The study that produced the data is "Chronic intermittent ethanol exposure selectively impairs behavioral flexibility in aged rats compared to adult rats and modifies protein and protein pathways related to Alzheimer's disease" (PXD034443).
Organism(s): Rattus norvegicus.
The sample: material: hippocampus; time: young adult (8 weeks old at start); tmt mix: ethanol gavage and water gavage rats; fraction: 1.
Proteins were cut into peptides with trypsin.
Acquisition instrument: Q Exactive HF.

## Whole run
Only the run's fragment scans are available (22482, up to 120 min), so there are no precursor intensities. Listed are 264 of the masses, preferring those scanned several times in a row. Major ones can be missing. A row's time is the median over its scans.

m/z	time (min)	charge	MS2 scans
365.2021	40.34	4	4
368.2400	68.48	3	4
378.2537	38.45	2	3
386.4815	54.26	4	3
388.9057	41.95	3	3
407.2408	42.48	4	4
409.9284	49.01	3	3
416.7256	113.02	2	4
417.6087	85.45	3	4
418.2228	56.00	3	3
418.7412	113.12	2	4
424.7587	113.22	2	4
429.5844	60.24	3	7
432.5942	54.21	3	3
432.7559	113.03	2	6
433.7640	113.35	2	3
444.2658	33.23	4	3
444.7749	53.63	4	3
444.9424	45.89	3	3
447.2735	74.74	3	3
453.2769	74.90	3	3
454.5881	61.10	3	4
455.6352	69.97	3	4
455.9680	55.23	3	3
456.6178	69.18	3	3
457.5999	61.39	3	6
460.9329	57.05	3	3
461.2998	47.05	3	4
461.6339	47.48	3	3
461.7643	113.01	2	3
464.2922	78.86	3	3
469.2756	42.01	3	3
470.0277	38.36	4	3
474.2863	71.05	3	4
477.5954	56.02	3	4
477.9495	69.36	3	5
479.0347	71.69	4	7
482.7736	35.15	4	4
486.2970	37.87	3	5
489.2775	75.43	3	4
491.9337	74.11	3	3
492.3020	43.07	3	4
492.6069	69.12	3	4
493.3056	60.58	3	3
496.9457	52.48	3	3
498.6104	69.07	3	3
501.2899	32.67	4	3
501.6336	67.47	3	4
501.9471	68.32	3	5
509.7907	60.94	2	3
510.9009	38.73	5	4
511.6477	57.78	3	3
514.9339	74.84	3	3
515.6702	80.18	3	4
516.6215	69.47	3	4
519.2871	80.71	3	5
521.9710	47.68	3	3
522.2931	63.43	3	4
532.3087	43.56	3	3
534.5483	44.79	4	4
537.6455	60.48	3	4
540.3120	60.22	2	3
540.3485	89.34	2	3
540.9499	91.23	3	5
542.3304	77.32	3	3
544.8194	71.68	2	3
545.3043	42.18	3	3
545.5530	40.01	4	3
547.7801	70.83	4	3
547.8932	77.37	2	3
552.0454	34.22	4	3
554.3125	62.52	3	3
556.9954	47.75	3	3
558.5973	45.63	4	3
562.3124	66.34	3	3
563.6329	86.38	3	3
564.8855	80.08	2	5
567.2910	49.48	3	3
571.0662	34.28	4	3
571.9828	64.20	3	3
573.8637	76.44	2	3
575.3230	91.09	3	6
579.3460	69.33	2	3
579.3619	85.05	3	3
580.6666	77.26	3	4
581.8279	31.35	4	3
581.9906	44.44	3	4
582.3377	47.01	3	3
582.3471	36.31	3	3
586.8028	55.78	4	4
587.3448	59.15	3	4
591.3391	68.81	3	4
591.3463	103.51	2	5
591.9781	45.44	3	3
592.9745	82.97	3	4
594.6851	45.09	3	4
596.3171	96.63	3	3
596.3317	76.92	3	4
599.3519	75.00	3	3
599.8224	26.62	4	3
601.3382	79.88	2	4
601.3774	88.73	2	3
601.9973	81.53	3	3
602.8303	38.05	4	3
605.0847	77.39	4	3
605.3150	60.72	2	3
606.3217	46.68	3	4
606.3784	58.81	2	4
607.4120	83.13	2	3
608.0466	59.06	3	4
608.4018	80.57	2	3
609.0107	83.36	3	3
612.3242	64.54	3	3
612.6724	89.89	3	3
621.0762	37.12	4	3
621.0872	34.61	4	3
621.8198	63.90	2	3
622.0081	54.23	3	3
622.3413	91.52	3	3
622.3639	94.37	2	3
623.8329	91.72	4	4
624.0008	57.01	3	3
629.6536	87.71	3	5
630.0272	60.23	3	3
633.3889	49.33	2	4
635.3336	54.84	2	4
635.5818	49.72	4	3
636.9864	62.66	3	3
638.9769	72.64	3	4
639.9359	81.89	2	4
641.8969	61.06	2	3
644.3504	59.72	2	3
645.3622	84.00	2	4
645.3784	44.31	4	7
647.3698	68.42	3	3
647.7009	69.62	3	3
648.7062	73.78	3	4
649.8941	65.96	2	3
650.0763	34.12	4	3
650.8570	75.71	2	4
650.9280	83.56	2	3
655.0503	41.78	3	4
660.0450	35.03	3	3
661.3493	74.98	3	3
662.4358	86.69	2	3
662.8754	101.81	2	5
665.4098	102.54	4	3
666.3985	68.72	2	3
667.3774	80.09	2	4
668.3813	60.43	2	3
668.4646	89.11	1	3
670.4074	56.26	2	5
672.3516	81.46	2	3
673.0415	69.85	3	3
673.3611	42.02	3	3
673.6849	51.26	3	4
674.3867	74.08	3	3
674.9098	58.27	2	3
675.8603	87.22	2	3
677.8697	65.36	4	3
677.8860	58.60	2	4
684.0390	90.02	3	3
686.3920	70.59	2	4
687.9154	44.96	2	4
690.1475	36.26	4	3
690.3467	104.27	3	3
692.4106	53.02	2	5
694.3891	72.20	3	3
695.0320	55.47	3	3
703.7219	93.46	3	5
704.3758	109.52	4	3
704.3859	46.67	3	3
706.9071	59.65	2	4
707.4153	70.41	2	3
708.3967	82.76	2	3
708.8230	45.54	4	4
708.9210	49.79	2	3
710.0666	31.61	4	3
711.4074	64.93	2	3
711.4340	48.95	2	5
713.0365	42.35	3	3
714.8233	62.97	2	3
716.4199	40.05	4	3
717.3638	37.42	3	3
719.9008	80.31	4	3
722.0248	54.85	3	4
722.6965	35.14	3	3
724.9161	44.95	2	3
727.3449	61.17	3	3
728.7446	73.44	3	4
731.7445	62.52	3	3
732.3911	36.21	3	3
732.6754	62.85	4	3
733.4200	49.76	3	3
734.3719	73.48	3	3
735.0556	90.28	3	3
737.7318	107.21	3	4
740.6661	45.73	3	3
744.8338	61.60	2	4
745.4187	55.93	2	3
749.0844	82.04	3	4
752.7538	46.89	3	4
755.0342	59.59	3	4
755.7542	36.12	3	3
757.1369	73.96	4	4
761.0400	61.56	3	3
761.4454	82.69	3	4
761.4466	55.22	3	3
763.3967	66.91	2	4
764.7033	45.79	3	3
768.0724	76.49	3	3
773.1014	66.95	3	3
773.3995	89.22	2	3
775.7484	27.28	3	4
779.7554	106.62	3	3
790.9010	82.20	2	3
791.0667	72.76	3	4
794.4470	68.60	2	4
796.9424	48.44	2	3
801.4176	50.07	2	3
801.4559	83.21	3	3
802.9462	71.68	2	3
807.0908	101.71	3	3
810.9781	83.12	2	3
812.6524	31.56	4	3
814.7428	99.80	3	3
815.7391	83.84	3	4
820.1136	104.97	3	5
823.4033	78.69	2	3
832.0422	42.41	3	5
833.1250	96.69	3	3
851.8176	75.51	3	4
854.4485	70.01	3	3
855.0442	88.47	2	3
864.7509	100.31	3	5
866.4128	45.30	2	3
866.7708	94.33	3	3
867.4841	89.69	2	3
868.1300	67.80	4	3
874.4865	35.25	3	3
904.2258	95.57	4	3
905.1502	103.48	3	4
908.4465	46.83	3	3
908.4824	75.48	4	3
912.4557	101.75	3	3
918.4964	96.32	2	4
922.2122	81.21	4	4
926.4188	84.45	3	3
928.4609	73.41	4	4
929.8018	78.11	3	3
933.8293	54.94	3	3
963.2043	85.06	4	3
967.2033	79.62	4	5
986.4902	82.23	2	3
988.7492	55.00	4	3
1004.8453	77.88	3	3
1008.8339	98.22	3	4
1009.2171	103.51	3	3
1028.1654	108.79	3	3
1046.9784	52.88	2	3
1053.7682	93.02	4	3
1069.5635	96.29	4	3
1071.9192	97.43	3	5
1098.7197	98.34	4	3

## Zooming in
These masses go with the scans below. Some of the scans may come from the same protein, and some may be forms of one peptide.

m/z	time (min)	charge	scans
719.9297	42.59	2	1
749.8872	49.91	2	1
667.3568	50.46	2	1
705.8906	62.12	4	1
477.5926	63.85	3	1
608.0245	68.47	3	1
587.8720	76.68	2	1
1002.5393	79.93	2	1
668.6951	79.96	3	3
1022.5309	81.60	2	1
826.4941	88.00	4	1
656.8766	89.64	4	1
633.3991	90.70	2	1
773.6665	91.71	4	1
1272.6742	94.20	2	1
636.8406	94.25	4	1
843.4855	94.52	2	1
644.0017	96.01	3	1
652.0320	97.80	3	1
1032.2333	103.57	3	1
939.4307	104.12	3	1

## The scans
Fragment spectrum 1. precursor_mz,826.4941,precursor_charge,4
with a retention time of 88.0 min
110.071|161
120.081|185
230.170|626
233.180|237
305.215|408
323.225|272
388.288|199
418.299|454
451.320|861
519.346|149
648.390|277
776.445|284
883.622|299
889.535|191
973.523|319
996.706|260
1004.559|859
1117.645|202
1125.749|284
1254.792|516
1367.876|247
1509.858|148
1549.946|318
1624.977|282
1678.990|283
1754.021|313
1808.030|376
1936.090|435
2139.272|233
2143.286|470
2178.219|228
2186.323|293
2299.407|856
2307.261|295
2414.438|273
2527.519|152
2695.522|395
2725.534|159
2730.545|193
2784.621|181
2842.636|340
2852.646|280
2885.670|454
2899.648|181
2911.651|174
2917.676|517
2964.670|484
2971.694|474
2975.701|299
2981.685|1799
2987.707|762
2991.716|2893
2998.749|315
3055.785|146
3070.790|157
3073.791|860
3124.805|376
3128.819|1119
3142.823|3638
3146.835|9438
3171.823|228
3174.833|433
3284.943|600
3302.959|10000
Interpreted peaks: 451.320 is y1 +K[+304.2071] | 883.622 is y2 +K[+304.2071] | 996.706 is y3 +L | 1125.749 is y4 +E | 1254.792 is y5 +E | 1367.876 is y6 +I | 1624.977 is y8 +EQ | 1754.021 is y9 +E | 2186.323 is y10 +K[+304.2071] | 2299.407 is y11 +L | 2414.438 is y12 +D | 2527.519 is y13 +L | 2784.621 is y15 +EQ | 2885.670 is y16 +T | 418.299 is b1 +[+304.2071]-L | 519.346 is b2 +T | 648.390 is b3 +E | 776.445 is b4 +Q | 889.535 is b5 +L | 1004.559 is b6 +D | 1117.645 is b7 +L | 1549.946 is b8 +K[+304.2071] | 1678.990 is b9 +E | 1808.030 is b10 +E | 1936.090 is b11 +Q | 2178.219 is b13 +IE | 2307.261 is b14 +E | 2852.646 is b16 +LK[+304.2071] | 3302.959 is p | 305.215 is whole tag
Candidate: [+304.2071]-LTEQLDLK[+304.2071]EEQIEELK[+304.2071]K[+304.2071] (99%)

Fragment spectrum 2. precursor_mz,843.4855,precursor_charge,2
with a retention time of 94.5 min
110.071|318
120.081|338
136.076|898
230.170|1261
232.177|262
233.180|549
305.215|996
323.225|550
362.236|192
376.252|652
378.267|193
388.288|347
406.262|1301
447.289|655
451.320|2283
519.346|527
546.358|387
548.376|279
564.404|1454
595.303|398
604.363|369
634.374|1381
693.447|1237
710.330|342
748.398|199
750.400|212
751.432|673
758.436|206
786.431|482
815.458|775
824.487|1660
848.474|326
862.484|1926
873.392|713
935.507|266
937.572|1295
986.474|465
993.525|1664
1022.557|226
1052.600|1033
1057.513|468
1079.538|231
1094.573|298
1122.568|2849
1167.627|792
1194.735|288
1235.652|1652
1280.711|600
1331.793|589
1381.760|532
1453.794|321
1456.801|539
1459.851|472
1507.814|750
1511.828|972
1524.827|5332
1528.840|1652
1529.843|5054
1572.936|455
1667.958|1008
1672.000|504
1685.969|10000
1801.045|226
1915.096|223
Interpreted peaks: 451.320 is y1 +K[+304.2071] | 564.404 is y2 +L | 693.447 is y3 +E | 824.487 is y4 +M | 937.572 is y5 +I | 1052.600 is y6 +D | 1167.627 is y7 +D | 1280.711 is y8 +I | 406.262 is b1 +[+304.2071]-T | 519.346 is b2 +I | 634.374 is b3 +D | 862.484 is b5 +DI | 993.525 is b6 +M | 1122.568 is b7 +E | 1235.652 is b8 +L | 378.267 is a1 | 1094.573 is a7 | 1685.969 is p | 305.215 is whole tag
Candidate: [+304.2071]-TIDDIMELK[+304.2071] (99%)
Probable second peptide in the scan: [+304.2071]-GIEFPM[+15.9949]ADLDALSPIHTPQR [z=3] - 604.363 is b3 | 751.432 is b4 | 848.474 is y7 | 935.507 is y8

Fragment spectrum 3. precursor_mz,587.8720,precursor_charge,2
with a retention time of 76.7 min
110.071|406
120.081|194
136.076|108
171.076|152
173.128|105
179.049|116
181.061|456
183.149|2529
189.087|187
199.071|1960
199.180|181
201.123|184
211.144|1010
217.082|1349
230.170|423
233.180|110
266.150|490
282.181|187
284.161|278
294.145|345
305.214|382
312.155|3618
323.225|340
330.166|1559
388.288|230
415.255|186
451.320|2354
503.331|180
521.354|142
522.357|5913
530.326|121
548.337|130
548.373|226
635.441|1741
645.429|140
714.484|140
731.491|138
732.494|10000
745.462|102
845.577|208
Interpreted peaks: 451.320 is y1 +K[+304.2071] | 522.357 is y2 +A | 635.441 is y3 +I | 732.494 is y4 +P | 845.577 is y5 +L | 217.082 is b2 +ES | 330.166 is b3 +L | 714.484 is y4-H2O | 199.071 is b2-H2O | 312.155 is b3-H2O | 189.087 is a2 | 173.128 is int. SL-CO | 183.149 is int. LP-CO | 201.123 is int. SL | 211.144 is int. LP | 282.181 is int. PIA | 305.214 is whole tag
Candidate: ESLLPIAK[+304.2071] (99%)

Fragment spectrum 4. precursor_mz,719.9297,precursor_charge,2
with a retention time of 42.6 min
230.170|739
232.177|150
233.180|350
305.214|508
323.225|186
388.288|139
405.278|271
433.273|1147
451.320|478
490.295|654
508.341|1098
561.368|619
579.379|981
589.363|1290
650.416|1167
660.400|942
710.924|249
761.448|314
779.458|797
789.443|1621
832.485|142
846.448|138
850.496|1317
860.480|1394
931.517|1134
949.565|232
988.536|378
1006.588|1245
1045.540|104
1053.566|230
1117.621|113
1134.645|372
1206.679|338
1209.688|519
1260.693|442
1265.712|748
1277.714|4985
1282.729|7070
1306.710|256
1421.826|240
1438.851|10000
Interpreted peaks: 451.320 is y1 +K[+304.2071] | 508.341 is y2 +G | 579.379 is y3 +A | 650.416 is y4 +A | 779.458 is y5 +E | 850.496 is y6 +A | 949.565 is y7 +V | 1006.588 is y8 +G | 433.273 is b1 +[+304.2071]-Q | 490.295 is b2 +G | 589.363 is b3 +V | 660.400 is b4 +A | 789.443 is b5 +E | 860.480 is b6 +A | 931.517 is b7 +A | 988.536 is b8 +G | 761.448 is y5-H2O | 832.485 is y6-H2O | 405.278 is a1 | 561.368 is a3 | 710.924 is p-H2O++ | 1438.851 is p | 305.214 is whole tag
Candidate: [+304.2071]-QGVAEAAGK[+304.2071] (99%)

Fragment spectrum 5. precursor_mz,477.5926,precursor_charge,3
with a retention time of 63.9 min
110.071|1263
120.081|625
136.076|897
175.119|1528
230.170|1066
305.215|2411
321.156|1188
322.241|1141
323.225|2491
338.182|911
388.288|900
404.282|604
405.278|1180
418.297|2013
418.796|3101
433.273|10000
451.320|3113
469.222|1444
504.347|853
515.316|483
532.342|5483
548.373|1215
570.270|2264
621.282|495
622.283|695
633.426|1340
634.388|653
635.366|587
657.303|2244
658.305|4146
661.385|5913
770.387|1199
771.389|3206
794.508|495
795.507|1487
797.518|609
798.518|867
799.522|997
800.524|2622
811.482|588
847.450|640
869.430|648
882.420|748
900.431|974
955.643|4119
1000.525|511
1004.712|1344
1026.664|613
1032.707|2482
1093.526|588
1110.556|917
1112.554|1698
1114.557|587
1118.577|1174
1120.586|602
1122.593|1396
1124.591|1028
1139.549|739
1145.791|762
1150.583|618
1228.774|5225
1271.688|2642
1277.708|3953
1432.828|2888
Interpreted peaks: 175.119 is y1 +R | 338.182 is y2 +Y | 469.222 is y3 +M | 570.270 is y4 +T | 657.303 is y5 +S | 770.387 is y6 +L | 433.273 is b1 +[+304.2071]-Q | 532.342 is b2 +V | 661.385 is b3 +E | 321.156 is y2-NH3 | 515.316 is b2-NH3 | 405.278 is a1 | 504.347 is a2 | 136.076 is imm. Y | 305.215 is whole tag
Candidate: [+304.2071]-QVELSTMYR (99%)

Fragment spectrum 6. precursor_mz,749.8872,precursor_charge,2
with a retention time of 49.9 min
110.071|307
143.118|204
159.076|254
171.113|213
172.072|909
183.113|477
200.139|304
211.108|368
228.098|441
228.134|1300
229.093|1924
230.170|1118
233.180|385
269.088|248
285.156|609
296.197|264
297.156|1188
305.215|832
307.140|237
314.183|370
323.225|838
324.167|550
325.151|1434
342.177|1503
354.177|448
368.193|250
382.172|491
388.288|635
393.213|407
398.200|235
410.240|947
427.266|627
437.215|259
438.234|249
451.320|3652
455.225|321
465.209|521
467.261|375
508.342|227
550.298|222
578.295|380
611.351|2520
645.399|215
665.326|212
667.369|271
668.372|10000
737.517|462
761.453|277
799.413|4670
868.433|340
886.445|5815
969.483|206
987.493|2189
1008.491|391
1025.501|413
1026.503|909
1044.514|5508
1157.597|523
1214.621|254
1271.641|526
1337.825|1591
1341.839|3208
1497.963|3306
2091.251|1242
Interpreted peaks: 451.320 is y1 +K[+304.2071] | 611.351 is y2 +C[+57.0215] | 668.372 is y3 +G | 799.413 is y4 +M | 886.445 is y5 +S | 987.493 is y6 +T | 1044.514 is y7 +G | 1157.597 is y8 +L | 1214.621 is y9 +G | 1271.641 is y10 +G | 228.134 is b2 +LN | 285.156 is b3 +G | 342.177 is b4 +G | 868.433 is y5-H2O | 969.483 is y6-H2O | 1026.503 is y7-H2O | 211.108 is b2-NH3 | 324.167 is b4-H2O | 325.151 is b4-NH3 | 438.234 is b5-NH3 | 200.139 is a2 | 314.183 is a4 | 143.118 is int. GL-CO | 159.076 is int. GT | 171.113 is int. GL | 172.072 is int. NG | 229.093 is int. NGG | 305.215 is whole tag
Candidate: LNGGLGTSMGC[+57.0215]K[+304.2071] (99%)

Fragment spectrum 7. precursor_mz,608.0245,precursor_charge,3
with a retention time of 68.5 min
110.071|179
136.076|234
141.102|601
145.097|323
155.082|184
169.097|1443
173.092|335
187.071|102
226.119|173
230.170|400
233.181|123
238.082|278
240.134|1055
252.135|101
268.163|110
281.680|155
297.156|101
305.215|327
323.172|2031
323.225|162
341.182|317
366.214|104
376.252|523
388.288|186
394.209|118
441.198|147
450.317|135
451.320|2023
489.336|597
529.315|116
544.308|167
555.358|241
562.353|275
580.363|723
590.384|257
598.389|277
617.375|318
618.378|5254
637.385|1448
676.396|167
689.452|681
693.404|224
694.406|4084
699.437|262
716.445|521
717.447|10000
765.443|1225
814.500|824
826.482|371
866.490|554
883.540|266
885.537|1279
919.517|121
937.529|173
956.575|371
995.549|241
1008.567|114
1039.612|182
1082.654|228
Interpreted peaks: 451.320 is y1 +K[+304.2071] | 580.363 is y2 +E | 637.385 is y3 +G | 694.406 is y4 +G | 765.443 is y5 +A | 866.490 is y6 +T | 937.529 is y7 +A | 1008.567 is y8 +A | 376.252 is b1 +[+304.2071]-A | 489.336 is b2 +L | 618.378 is b3 +E | 717.447 is b4 +V | 814.500 is b5 +P | 885.537 is b6 +A | 956.575 is b7 +A | 562.353 is y2-H2O | 281.680 is y2-H2O++ | 676.396 is y4-H2O | 919.517 is y7-H2O | 544.308 is y9-H2O++ | 699.437 is b4-H2O | 1039.612 is b8-H2O | 590.384 is a3 | 689.452 is a4 | 141.102 is int. PA-CO | 145.097 is int. AT-CO | 155.082 is int. AT-H2O | 169.097 is int. PA | 173.092 is int. AT | 187.071 is int. GE | 240.134 is int. PAA | 341.182 is int. PAAT | 305.215 is whole tag
Candidate: [+304.2071]-ALEVPAATAGGEK[+304.2071] (99%)

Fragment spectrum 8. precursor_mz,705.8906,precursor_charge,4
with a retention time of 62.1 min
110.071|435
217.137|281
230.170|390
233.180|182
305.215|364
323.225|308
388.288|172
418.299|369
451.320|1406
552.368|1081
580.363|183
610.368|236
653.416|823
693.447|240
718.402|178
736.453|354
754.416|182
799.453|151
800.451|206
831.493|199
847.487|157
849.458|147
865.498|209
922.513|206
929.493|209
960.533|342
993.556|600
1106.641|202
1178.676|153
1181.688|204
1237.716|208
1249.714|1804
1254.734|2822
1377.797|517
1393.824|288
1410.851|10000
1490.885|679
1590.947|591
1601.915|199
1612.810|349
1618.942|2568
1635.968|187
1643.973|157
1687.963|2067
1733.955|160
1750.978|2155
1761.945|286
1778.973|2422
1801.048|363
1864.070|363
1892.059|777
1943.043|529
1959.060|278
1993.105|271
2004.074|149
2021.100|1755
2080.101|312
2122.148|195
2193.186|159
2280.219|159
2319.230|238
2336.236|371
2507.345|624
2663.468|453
Interpreted peaks: 451.320 is y1 +K[+304.2071] | 552.368 is y2 +T | 653.416 is y3 +T | 800.451 is y4 +M[+15.9949] | 929.493 is y5 +E | 1377.797 is b6 | 1490.885 is b7 +L | 1618.942 is b8 +Q | 1778.973 is b9 +C[+57.0215] | 1892.059 is b10 +L | 2021.100 is b11 +E | 736.453 is y4-CH4SO | 865.498 is y5-CH4SO | 1601.915 is b8-NH3 | 1761.945 is b9-NH3 | 2004.074 is b11-NH3 | 1590.947 is a8 | 1750.978 is a9 | 1864.070 is a10 | 1993.105 is a11 | 305.215 is whole tag
Candidate: [+304.2071]-K[+304.2071]RPEEELQC[+57.0215]LEM[+15.9949]TTK[+304.2071] (99%)

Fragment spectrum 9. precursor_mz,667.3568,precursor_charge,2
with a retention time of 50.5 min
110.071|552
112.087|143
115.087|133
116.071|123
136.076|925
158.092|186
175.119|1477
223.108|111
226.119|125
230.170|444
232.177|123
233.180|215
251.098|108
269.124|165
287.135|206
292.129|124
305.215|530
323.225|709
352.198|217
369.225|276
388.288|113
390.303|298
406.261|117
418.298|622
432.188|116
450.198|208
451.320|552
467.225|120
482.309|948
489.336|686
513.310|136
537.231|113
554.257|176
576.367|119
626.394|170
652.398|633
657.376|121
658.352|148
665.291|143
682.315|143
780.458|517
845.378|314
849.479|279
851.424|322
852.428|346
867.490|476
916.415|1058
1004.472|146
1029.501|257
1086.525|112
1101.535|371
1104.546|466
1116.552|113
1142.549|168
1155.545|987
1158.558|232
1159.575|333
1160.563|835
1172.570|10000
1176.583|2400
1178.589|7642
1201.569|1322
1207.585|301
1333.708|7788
Interpreted peaks: 175.119 is y1 +R | 467.225 is y3 +YE | 554.257 is y4 +S | 682.315 is y5 +Q | 845.378 is y6 +Y | 916.415 is y7 +A | 418.298 is b1 +[+304.2071]-I | 489.336 is b2 +A | 652.398 is b3 +Y | 780.458 is b4 +Q | 867.490 is b5 +S | 158.092 is y1-NH3 | 287.135 is y2-NH3 | 450.198 is y3-NH3 | 537.231 is y4-NH3 | 665.291 is y5-NH3 | 849.479 is b5-H2O | 390.303 is a1 | 658.352 is p-H2O++ | 1333.708 is p | 112.087 is imm. R-NH3 | 136.076 is imm. Y | 305.215 is whole tag
Candidate: [+304.2071]-IAYQSYER (99%)

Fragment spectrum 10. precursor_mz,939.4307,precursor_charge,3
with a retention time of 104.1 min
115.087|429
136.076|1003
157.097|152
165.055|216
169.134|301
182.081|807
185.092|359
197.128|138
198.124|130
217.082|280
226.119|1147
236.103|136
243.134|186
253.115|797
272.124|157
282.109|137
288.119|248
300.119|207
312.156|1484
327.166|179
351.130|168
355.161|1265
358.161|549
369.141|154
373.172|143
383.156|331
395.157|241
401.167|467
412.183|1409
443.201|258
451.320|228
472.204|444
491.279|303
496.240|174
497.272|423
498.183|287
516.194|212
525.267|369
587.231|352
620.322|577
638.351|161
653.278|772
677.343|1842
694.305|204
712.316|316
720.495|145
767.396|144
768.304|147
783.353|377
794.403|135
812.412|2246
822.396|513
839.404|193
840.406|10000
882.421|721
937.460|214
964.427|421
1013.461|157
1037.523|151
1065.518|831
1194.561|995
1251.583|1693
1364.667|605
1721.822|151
Interpreted peaks: 182.081 is y1 +Y | 253.115 is y2 +A | 653.278 is y6 | 768.304 is y7 +D | 964.427 is y9 +PV | 491.279 is b2 +[+304.2071]-GE | 620.322 is b3 +E | 677.343 is b4 +G | 840.406 is b5 +Y | 937.460 is b6 +P | 1065.518 is b7 +Q | 1194.561 is b8 +E | 1251.583 is b9 +G | 1364.667 is b10 +I | 1721.822 is b13 +LED | 822.396 is b5-H2O | 812.412 is a5 | 1037.523 is a7 | 157.097 is int. PS-CO | 169.134 is int. PV-CO | 185.092 is int. PS | 197.128 is int. PV | 198.124 is int. PQ-CO | 217.082 is int. SE | 226.119 is int. PQ | 243.134 is int. LE | 272.124 is int. PSS | 282.109 is int. DPS-H2O | 288.119 is int. SEA | 300.119 is int. DPS | 312.156 is int. PVD | 355.161 is int. PQE | 358.161 is int. LED | 401.167 is int. PSSE | 412.183 is int. PQEG | 472.204 is int. PSSEA | 496.240 is int. PVDPS | 525.267 is int. PQEGI | 638.351 is int. PQEGIL | 136.076 is imm. Y
Candidate: [+304.2071]-GEEGYPQEGILEDMPVDPSSEAY (99%)

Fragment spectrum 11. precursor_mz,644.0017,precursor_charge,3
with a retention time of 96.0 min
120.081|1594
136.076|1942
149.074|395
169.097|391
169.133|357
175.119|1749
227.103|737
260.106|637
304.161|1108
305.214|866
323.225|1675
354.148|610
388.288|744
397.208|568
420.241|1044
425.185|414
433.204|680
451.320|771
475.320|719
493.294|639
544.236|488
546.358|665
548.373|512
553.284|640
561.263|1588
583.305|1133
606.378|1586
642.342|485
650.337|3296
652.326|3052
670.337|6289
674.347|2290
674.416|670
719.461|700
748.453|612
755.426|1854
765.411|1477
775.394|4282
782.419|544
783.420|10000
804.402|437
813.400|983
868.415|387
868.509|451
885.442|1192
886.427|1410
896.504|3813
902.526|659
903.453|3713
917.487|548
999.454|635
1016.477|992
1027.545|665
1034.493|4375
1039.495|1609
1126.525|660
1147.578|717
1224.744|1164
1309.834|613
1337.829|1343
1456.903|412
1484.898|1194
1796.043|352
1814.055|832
Interpreted peaks: 175.119 is y1 +R | 304.161 is y2 +E | 433.204 is y3 +E | 561.263 is y4 +Q | 674.347 is y5 +L | 775.394 is y6 +T | 903.453 is y7 +Q | 1034.493 is y8 +M | 1147.578 is y9 +I | 420.241 is b1 +[+304.2071]-D | 583.305 is b2 +Y | 670.337 is b3 +S | 783.420 is b4 +L | 896.504 is b5 +I | 1027.545 is b6 +M | 544.236 is y4-NH3 | 885.442 is y7-H2O | 886.427 is y7-NH3 | 1016.477 is y8-H2O | 652.326 is b3-H2O | 765.411 is b4-H2O | 642.342 is a3 | 755.426 is a4 | 868.509 is a5 | 260.106 is int. MQ | 136.076 is imm. Y | 305.214 is whole tag
Candidate: [+304.2071]-DYSLIMQTLQEER (99%)

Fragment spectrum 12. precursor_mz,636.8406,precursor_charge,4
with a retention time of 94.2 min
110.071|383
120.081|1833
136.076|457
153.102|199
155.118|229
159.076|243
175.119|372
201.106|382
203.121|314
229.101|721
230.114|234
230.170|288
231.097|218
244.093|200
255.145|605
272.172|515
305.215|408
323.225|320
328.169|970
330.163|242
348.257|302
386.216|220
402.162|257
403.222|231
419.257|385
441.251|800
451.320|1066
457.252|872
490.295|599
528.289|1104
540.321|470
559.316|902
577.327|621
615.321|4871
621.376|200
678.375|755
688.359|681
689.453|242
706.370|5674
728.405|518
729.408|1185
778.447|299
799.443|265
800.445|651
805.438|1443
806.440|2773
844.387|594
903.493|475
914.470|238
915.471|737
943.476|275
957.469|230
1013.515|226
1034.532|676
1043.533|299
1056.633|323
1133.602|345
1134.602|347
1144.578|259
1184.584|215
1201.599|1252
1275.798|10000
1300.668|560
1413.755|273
Interpreted peaks: 175.119 is y1 +R | 272.172 is y2 +P | 386.216 is y3 +N | 457.252 is y4 +A | 528.289 is y5 +A | 615.321 is y6 +S | 728.405 is y7 +I | 799.443 is y8 +A | 914.470 is y9 +D | 419.257 is b1 +[+304.2071]-N | 490.295 is b2 +A | 577.327 is b3 +S | 706.370 is b4 +E | 805.438 is b5 +V | 255.145 is y2-NH3 | 559.316 is b3-H2O | 688.359 is b4-H2O | 678.375 is a4 | 230.114 is int. SAA | 328.169 is int. VPM | 402.162 is int. GTQD | 441.251 is int. PMVL | 540.321 is int. PMVLV | 305.215 is whole tag
Candidate: [+304.2071]-NASEVPMVLVGTQDAISAANPR (99%)

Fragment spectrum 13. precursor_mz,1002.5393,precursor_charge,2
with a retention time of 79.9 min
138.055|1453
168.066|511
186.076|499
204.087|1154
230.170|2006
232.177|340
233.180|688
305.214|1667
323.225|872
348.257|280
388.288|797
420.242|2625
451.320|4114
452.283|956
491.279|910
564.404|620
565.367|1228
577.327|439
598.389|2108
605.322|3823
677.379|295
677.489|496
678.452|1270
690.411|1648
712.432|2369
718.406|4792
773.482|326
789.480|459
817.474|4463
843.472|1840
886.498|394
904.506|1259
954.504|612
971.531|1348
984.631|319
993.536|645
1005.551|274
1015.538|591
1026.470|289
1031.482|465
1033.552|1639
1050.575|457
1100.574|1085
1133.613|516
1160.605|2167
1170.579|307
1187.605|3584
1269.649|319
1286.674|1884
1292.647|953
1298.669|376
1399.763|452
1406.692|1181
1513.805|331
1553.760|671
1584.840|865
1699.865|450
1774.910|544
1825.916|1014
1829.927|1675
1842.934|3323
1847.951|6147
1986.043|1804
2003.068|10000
Interpreted peaks: 451.320 is y1 +K[+304.2071] | 598.389 is y2 +F | 712.432 is y3 +N | 843.472 is y4 +M | 971.531 is y5 +Q | 1100.574 is y6 +E | 1187.605 is y7 +S | 1286.674 is y8 +V | 1399.763 is y9 +I | 1513.805 is y10 +N | 1584.840 is y11 +A | 420.242 is b1 +[+304.2071]-D | 491.279 is b2 +A | 605.322 is b3 +N | 718.406 is b4 +I | 817.474 is b5 +V | 904.506 is b6 +S | 1033.552 is b7 +E | 1292.647 is b9 +QM | 1406.692 is b10 +N | 1553.760 is b11 +F | 954.504 is y5-NH3 | 1170.579 is y7-NH3 | 1269.649 is y8-NH3 | 886.498 is b6-H2O | 1015.538 is b7-H2O | 577.327 is a3 | 690.411 is a4 | 789.480 is a5 | 1005.551 is a7 | 993.536 is p-H2O++ | 305.214 is whole tag
Candidate: [+304.2071]-DANIVSEQMNFK[+304.2071] (99%)

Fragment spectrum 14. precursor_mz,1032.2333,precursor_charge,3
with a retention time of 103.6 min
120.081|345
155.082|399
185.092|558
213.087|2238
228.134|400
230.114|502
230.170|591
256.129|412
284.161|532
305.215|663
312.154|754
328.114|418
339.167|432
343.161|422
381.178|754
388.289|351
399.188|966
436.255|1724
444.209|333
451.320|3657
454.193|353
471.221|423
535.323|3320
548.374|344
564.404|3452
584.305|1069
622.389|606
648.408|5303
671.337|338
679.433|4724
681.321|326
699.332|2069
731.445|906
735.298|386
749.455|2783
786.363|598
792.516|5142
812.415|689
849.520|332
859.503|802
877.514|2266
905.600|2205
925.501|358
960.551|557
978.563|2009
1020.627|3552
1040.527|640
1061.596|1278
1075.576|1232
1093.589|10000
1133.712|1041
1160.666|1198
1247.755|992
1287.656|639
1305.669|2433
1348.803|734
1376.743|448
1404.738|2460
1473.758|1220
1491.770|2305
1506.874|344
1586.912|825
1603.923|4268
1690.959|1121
Interpreted peaks: 451.320 is y1 +K[+304.2071] | 564.404 is y2 +L | 679.433 is y3 +D | 792.516 is y4 +I | 905.600 is y5 +I | 1020.627 is y6 +D | 1133.712 is y7 +L | 1247.755 is y8 +N | 1348.803 is y9 +T | 1506.874 is y11 +GT | 1603.923 is y12 +P | 1690.959 is y13 +S | 436.255 is b1 +[+304.2071]-M | 535.323 is b2 +V | 648.408 is b3 +I | 749.455 is b4 +T | 877.514 is b5 +Q | 978.563 is b6 +T | 1093.589 is b7 +D | 1305.669 is b9 +PD | 1404.738 is b10 +V | 1491.770 is b11 +S | 731.445 is b4-H2O | 859.503 is b5-H2O | 960.551 is b6-H2O | 1075.576 is b7-H2O | 1287.656 is b9-H2O | 1473.758 is b11-H2O | 849.520 is a5 | 1376.743 is a10 | 155.082 is int. PG | 185.092 is int. SP | 213.087 is int. DP | 228.134 is int. NL | 230.114 is int. TQ | 256.129 is int. PGT | 284.161 is int. VSP | 312.154 is int. PDV | 328.114 is int. DPD | 343.161 is int. NLD | 399.188 is int. PDVS | 444.209 is int. TNLD | 471.221 is int. PGTTN | 584.305 is int. PGTTNL | 305.215 is whole tag
Candidate: [+304.2071]-MVITQTDPDVSPGTTNLDIIDLK[+304.2071] (99%)

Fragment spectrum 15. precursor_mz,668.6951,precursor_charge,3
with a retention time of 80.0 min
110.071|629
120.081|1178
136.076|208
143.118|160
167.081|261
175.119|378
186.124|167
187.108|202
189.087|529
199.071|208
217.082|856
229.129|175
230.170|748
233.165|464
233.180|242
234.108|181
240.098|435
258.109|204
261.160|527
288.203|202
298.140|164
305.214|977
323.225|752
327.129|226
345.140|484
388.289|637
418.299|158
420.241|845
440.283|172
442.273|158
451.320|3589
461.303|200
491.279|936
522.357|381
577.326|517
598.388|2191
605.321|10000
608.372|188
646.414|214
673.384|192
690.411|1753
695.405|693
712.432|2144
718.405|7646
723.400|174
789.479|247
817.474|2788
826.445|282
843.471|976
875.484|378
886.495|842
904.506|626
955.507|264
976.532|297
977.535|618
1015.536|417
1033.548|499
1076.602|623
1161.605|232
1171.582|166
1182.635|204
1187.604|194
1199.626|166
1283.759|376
The same neutral mass as scan 13, in a different charge state and at about the same time. Recurring here: scan 13's b5, b6, b7, y1, y2, y3, y4 and y7.
Interpreted peaks: 451.320 is y1 +K[+304.2071] | 598.388 is y2 +F | 712.432 is y3 +N | 843.471 is y4 +M | 1187.604 is y7 +SEQ | 420.241 is b1 +[+304.2071]-D | 491.279 is b2 +A | 605.321 is b3 +N | 718.405 is b4 +I | 817.474 is b5 +V | 904.506 is b6 +S | 1033.548 is b7 +E | 1161.605 is b8 +Q | 695.405 is y3-NH3 | 826.445 is y4-NH3 | 886.495 is b6-H2O | 1015.536 is b7-H2O | 577.326 is a3 | 690.411 is a4 | 789.479 is a5 | 187.108 is int. VS | 189.087 is int. SE-CO | 199.071 is int. SE-H2O | 217.082 is int. SE | 240.098 is int. EQ-H2O | 258.109 is int. EQ | 327.129 is int. SEQ-H2O | 345.140 is int. SEQ | 120.081 is imm. F | 305.214 is whole tag
Candidate: [+304.2071]-DANIVSEQMNFK[+304.2071] (99%)

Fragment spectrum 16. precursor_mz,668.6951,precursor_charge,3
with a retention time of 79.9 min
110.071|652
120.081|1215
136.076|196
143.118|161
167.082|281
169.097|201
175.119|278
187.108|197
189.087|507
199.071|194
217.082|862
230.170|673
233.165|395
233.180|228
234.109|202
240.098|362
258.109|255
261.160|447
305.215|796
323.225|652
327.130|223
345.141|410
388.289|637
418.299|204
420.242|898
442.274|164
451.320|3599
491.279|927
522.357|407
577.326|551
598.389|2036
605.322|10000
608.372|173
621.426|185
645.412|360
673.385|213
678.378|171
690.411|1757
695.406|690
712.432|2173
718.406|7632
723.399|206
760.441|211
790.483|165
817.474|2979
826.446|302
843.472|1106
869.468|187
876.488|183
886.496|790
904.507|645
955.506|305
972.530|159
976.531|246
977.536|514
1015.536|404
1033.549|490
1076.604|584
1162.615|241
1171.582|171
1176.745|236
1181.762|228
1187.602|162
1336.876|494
Same precursor as scan 15 and at about the same time. The peaks in common include scan 15's b5, b6, b7, y1, y2, y3, y4 and y7.
Interpreted peaks: 451.320 is y1 +K[+304.2071] | 598.389 is y2 +F | 712.432 is y3 +N | 843.472 is y4 +M | 1187.602 is y7 +SEQ | 420.242 is b1 +[+304.2071]-D | 491.279 is b2 +A | 605.322 is b3 +N | 718.406 is b4 +I | 817.474 is b5 +V | 904.507 is b6 +S | 1033.549 is b7 +E | 695.406 is y3-NH3 | 826.446 is y4-NH3 | 886.496 is b6-H2O | 1015.536 is b7-H2O | 577.326 is a3 | 690.411 is a4 | 169.097 is int. VS-H2O | 187.108 is int. VS | 189.087 is int. SE-CO | 199.071 is int. SE-H2O | 217.082 is int. SE | 240.098 is int. EQ-H2O | 258.109 is int. EQ | 327.130 is int. SEQ-H2O | 345.141 is int. SEQ | 120.081 is imm. F | 305.215 is whole tag
Candidate: [+304.2071]-DANIVSEQMNFK[+304.2071] (99%)

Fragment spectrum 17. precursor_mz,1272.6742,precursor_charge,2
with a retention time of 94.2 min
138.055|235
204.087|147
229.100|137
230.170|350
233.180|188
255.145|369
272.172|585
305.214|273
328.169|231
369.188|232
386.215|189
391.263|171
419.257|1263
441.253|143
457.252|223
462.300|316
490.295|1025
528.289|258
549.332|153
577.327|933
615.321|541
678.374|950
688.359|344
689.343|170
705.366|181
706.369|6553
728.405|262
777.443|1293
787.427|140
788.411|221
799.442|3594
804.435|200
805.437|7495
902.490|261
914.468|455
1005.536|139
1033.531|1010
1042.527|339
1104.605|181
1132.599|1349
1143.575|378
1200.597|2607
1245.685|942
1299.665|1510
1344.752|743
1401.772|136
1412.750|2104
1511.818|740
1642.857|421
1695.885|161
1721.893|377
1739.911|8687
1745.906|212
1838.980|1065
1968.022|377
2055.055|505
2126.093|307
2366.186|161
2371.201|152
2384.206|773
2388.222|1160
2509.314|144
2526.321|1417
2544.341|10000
The same neutral mass as scan 12, in a different charge state and at about the same time. Shared peaks include that scan's y2, y3, y4, y5, y6, y7, y8 and y9.
Interpreted peaks: 272.172 is y2 +PR | 386.215 is y3 +N | 457.252 is y4 +A | 528.289 is y5 +A | 615.321 is y6 +S | 728.405 is y7 +I | 799.442 is y8 +A | 914.468 is y9 +D | 1042.527 is y10 +Q | 1143.575 is y11 +T | 1200.597 is y12 +G | 1299.665 is y13 +V | 1412.750 is y14 +L | 1511.818 is y15 +V | 1642.857 is y16 +M | 1739.911 is y17 +P | 1838.980 is y18 +V | 1968.022 is y19 +E | 2055.055 is y20 +S | 2126.093 is y21 +A | 419.257 is b1 +[+304.2071]-N | 490.295 is b2 +A | 577.327 is b3 +S | 706.369 is b4 +E | 805.437 is b5 +V | 902.490 is b6 +P | 1033.531 is b7 +M | 1132.599 is b8 +V | 1245.685 is b9 +L | 1344.752 is b10 +V | 1401.772 is b11 +G | 1745.906 is b14 +TQD | 255.145 is y2-NH3 | 369.188 is y3-NH3 | 1721.893 is y17-H2O | 688.359 is b4-H2O | 689.343 is b4-NH3 | 787.427 is b5-H2O | 788.411 is b5-NH3 | 391.263 is a1 | 462.300 is a2 | 549.332 is a3 | 678.374 is a4 | 777.443 is a5 | 1005.536 is a7 | 1104.605 is a8 | 2544.341 is p | 229.100 is int. PM | 328.169 is int. VPM | 441.253 is int. PMVL | 305.214 is whole tag
Candidate: [+304.2071]-NASEVPMVLVGTQDAISAANPR (99%)

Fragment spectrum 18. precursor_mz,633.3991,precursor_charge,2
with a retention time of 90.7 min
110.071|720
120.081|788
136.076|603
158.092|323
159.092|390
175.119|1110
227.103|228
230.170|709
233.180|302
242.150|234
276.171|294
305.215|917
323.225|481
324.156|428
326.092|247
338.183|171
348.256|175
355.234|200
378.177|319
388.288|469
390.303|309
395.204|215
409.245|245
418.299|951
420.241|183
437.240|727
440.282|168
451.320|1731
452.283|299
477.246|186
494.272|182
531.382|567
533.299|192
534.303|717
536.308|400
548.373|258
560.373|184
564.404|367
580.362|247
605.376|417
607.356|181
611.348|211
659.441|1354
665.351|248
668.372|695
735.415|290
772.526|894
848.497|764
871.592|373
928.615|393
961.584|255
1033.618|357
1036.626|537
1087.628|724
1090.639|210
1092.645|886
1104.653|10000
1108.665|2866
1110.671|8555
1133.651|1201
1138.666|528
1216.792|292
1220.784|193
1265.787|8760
Interpreted peaks: 175.119 is y1 +R | 338.183 is y2 +Y | 395.204 is y3 +G | 494.272 is y4 +V | 607.356 is y5 +I | 735.415 is y6 +Q | 848.497 is y7 +L | 418.299 is b1 +[+304.2071]-L | 531.382 is b2 +L | 659.441 is b3 +Q | 772.526 is b4 +I | 871.592 is b5 +V | 928.615 is b6 +G | 158.092 is y1-NH3 | 378.177 is y3-NH3 | 477.246 is y4-NH3 | 390.303 is a1 | 1265.787 is p | 136.076 is imm. Y | 305.215 is whole tag
Candidate: [+304.2071]-LLQIVGYR (99%)

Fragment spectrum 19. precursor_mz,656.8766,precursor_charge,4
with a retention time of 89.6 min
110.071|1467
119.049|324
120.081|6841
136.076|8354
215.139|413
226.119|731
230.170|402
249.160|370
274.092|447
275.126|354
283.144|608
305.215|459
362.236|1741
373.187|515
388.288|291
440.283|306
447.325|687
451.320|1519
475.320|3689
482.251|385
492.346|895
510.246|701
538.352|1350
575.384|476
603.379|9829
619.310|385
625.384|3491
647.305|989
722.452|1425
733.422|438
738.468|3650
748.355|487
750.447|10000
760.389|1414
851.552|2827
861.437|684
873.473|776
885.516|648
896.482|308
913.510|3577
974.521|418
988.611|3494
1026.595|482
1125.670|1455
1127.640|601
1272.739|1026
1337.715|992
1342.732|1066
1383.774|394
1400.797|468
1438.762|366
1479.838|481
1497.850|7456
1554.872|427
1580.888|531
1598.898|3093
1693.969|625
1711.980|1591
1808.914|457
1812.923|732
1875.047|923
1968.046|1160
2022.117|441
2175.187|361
Interpreted peaks: 451.320 is y1 +K[+304.2071] | 538.352 is y2 +S | 625.384 is y3 +S | 738.468 is y4 +L | 851.552 is y5 +L | 988.611 is y6 +H | 1125.670 is y7 +H | 1272.739 is y8 +F | 1400.797 is y9 +Q | 1497.850 is y10 +P | 1598.898 is y11 +T | 1711.980 is y12 +L | 1875.047 is y13 +Y | 2022.117 is y14 +F | 362.236 is b1 +[+304.2071]-G | 475.320 is b2 +I | 603.379 is b3 +Q | 750.447 is b4 +F | 913.510 is b5 +Y | 1026.595 is b6 +L | 1127.640 is b7 +T | 1383.774 is y9-NH3 | 1479.838 is y10-H2O | 1580.888 is y11-H2O | 1693.969 is y12-H2O | 733.422 is b4-NH3 | 896.482 is b5-NH3 | 447.325 is a2 | 575.384 is a3 | 722.452 is a4 | 885.516 is a5 | 215.139 is int. LT | 226.119 is int. PQ | 275.126 is int. HH | 373.187 is int. PQF | 510.246 is int. PQFH | 647.305 is int. PQFHH | 760.389 is int. PQFHHL | 110.071 is imm. H | 120.081 is imm. F | 136.076 is imm. Y | 305.215 is whole tag
Candidate: [+304.2071]-GIQFYLTPQFHHLLSSK[+304.2071] (99%)

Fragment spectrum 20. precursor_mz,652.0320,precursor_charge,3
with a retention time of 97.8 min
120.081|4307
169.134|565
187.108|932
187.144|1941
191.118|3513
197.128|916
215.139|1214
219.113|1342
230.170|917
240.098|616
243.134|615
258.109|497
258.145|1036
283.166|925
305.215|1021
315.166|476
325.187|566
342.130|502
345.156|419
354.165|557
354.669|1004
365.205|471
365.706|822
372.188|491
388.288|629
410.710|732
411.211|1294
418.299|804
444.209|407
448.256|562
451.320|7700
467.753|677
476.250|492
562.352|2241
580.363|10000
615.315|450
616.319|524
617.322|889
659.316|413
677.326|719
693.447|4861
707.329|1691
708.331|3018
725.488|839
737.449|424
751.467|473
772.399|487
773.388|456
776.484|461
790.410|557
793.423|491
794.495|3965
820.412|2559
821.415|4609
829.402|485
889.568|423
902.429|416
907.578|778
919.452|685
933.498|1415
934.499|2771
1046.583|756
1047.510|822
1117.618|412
Interpreted peaks: 451.320 is y1 +K[+304.2071] | 580.363 is y2 +E | 693.447 is y3 +L | 794.495 is y4 +T | 907.578 is y5 +L | 219.113 is b2 +AF | 476.250 is b5 +SGL | 677.326 is b7 +NS | 790.410 is b8 +L | 919.452 is b9 +E | 1047.510 is b10 +Q | 562.352 is y2-H2O | 776.484 is y4-H2O | 889.568 is y5-H2O | 345.156 is b4-H2O | 659.316 is b7-H2O | 772.399 is b8-H2O | 773.388 is b8-NH3 | 902.429 is b9-NH3 | 191.118 is a2 | 448.256 is a5 | 187.144 is int. LT-CO | 197.128 is int. LT-H2O | 215.139 is int. LT | 240.098 is int. EQ-H2O | 243.134 is int. LE | 258.109 is int. EQ | 258.145 is int. SGL | 315.166 is int. LNS | 372.188 is int. SGLN | 444.209 is int. NSLE | 120.081 is imm. F | 305.215 is whole tag
Candidate: AFSGLNSLEQLTLEK[+304.2071] (99%)

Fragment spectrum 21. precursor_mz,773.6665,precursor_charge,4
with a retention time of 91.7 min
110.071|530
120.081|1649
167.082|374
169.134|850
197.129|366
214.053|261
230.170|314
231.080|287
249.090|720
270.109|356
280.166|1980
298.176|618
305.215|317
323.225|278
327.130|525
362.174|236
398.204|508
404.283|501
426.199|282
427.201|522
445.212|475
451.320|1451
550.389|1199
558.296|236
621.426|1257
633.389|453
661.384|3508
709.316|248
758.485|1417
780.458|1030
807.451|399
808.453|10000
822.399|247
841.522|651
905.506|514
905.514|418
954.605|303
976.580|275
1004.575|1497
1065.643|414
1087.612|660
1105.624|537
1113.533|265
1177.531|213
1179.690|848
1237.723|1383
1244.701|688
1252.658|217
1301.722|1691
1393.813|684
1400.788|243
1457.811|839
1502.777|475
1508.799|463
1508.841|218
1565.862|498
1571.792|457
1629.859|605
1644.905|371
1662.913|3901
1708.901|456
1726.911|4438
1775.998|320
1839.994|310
Interpreted peaks: 451.320 is y1 +K[+304.2071] | 550.389 is y2 +V | 621.426 is y3 +A | 758.485 is y4 +H | 905.514 is y5 +M[+15.9949] | 1244.701 is y8 +PEL | 1301.722 is y9 +G | 1400.788 is y10 +V | 1457.811 is y11 +G | 1629.859 is y13 +GD | 1726.911 is y14 +P | 1839.994 is y15 +L | 404.283 is b1 +[+304.2071]-V | 661.384 is b4 +EGA | 808.453 is b5 +F | 905.506 is b6 +P | 1004.575 is b7 +V | 1105.624 is b8 +T | 1252.658 is b9 +M[+15.9949] | 841.522 is y5-CH4SO | 954.605 is y6-CH4SO | 1237.723 is y9-CH4SO | 1393.813 is y11-CH4SO | 1508.841 is y12-CH4SO | 1565.862 is y13-CH4SO | 1662.913 is y14-CH4SO | 1708.901 is y14-H2O | 1775.998 is y15-CH4SO | 1087.612 is b8-H2O | 633.389 is a4 | 780.458 is a5 | 976.580 is a7 | 169.134 is int. PV-CO | 197.129 is int. PV | 231.080 is int. TM[+15.9949]-H2O | 249.090 is int. TM[+15.9949] | 270.109 is int. PGD | 280.166 is int. PVT-H2O | 298.176 is int. PVT | 327.130 is int. PGDG | 362.174 is int. TM[+15.9949]L | 426.199 is int. PGDGV | 445.212 is int. PVTM[+15.9949] | 558.296 is int. PVTM[+15.9949]L | 110.071 is imm. H | 120.081 is imm. F | 305.215 is whole tag
Candidate: [+304.2071]-VEGAFPVTM[+15.9949]LPGDGVGPELM[+15.9949]HAVK[+304.2071] (99%)

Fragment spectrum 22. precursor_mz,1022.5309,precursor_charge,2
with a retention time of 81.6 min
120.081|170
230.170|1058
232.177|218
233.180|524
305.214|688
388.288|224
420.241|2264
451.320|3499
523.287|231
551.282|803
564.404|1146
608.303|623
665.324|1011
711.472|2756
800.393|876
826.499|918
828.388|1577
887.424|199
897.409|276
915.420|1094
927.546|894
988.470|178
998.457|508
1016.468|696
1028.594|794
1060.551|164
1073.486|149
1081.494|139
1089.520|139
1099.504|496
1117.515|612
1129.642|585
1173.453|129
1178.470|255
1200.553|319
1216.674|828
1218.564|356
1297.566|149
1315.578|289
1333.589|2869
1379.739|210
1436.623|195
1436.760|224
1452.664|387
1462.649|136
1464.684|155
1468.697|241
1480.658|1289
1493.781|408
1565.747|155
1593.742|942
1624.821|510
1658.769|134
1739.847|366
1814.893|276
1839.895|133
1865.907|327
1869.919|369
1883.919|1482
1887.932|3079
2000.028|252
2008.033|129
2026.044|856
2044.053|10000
Interpreted peaks: 451.320 is y1 +K[+304.2071] | 564.404 is y2 +I | 711.472 is y3 +F | 826.499 is y4 +D | 927.546 is y5 +T | 1028.594 is y6 +T | 1129.642 is y7 +T | 1216.674 is y8 +S | 1379.739 is y9 +Y | 1436.760 is y10 +G | 1493.781 is y11 +G | 1624.821 is y12 +M | 420.241 is b1 +[+304.2071]-D | 551.282 is b2 +M | 608.303 is b3 +G | 665.324 is b4 +G | 828.388 is b5 +Y | 915.420 is b6 +S | 1016.468 is b7 +T | 1117.515 is b8 +T | 1218.564 is b9 +T | 1333.589 is b10 +D | 1480.658 is b11 +F | 1593.742 is b12 +I | 897.409 is b6-H2O | 998.457 is b7-H2O | 1099.504 is b8-H2O | 1200.553 is b9-H2O | 1315.578 is b10-H2O | 1462.649 is b11-H2O | 523.287 is a2 | 800.393 is a5 | 887.424 is a6 | 988.470 is a7 | 1089.520 is a8 | 1452.664 is a11 | 1565.747 is a12 | 2044.053 is p | 120.081 is imm. F | 305.214 is whole tag
Candidate: [+304.2071]-DMGGYSTTTDFIK[+304.2071] (99%)

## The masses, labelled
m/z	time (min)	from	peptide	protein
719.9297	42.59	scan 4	[+304.2071]-QGVAEAAGK[+304.2071]	Snca
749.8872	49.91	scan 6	LNGGLGTSMGC[+57.0215]K[+304.2071]	Ugp2
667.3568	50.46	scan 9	[+304.2071]-IAYQSYER	Tmcc1
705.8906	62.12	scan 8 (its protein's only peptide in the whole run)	[+304.2071]-K[+304.2071]RPEEELQC[+57.0215]LEM[+15.9949]TTK[+304.2071]	Lrrc7 (rests on one peptide)
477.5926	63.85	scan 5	[+304.2071]-QVELSTMYR	Grin1
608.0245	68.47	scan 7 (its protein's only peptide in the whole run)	[+304.2071]-ALEVPAATAGGEK[+304.2071]	Llgl1 (rests on one peptide)
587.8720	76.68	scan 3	ESLLPIAK[+304.2071]	Ugp2
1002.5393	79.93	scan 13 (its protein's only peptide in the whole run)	[+304.2071]-DANIVSEQMNFK[+304.2071]	Camsap1 (rests on one peptide)
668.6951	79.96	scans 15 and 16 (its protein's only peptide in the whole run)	[+304.2071]-DANIVSEQMNFK[+304.2071]	Camsap1 (rests on one peptide)
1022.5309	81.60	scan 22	[+304.2071]-DMGGYSTTTDFIK[+304.2071]	Idh3B
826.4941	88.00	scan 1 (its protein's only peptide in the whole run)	[+304.2071]-LTEQLDLK[+304.2071]EEQIEELK[+304.2071]K[+304.2071]	Trip11 (rests on one peptide)
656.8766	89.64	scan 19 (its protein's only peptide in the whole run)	[+304.2071]-GIQFYLTPQFHHLLSSK[+304.2071]	Slc6a7 (rests on one peptide)
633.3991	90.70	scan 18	[+304.2071]-LLQIVGYR	Elmod1
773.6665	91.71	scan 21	[+304.2071]-VEGAFPVTM[+15.9949]LPGDGVGPELM[+15.9949]HAVK[+304.2071]	Idh3B
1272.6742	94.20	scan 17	[+304.2071]-NASEVPMVLVGTQDAISAANPR	Agap3
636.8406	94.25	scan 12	[+304.2071]-NASEVPMVLVGTQDAISAANPR	Agap3
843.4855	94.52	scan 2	[+304.2071]-TIDDIMELK[+304.2071]	Elmod1
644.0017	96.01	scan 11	[+304.2071]-DYSLIMQTLQEER	Tmcc1
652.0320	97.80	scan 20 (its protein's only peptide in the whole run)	AFSGLNSLEQLTLEK[+304.2071]	Lingo1 (rests on one peptide)
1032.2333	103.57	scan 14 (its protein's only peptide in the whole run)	[+304.2071]-MVITQTDPDVSPGTTNLDIIDLK[+304.2071]	Mdga2 (rests on one peptide)
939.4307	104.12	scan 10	[+304.2071]-GEEGYPQEGILEDMPVDPSSEAY	Snca

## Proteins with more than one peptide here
- Scans 2 and 18: 2 peptides of ELMO domain containing 1 (Elmod1, A0A8I6GJG9). These scans cover residues 126-134 and 152-159 of its 372 residues.
- Scans 3 and 6: 2 peptides of UTP--glucose-1-phosphate uridylyltransferase (Ugp2, A0A9K3Y8H8). These scans cover residues 113-124 and 199-206 of its 508 residues.
- Scans 4 and 10: 2 peptides of Alpha-synuclein (Snca, P37377). These scans cover residues 24-32 and 103-125 of its 140 residues.
- Scans 9 and 11: 2 peptides of Transmembrane and coiled-coil domain family 1 (Tmcc1, D3ZH14). These scans cover residues 530-542 and 577-584 of its 693 residues.
- Scans 21 and 22: 2 peptides of Isocitrate dehydrogenase [NAD] subunit beta, mitochondrial (Idh3B, Q68FX0). These scans cover residues 45-68 and 362-374 of its 385 residues.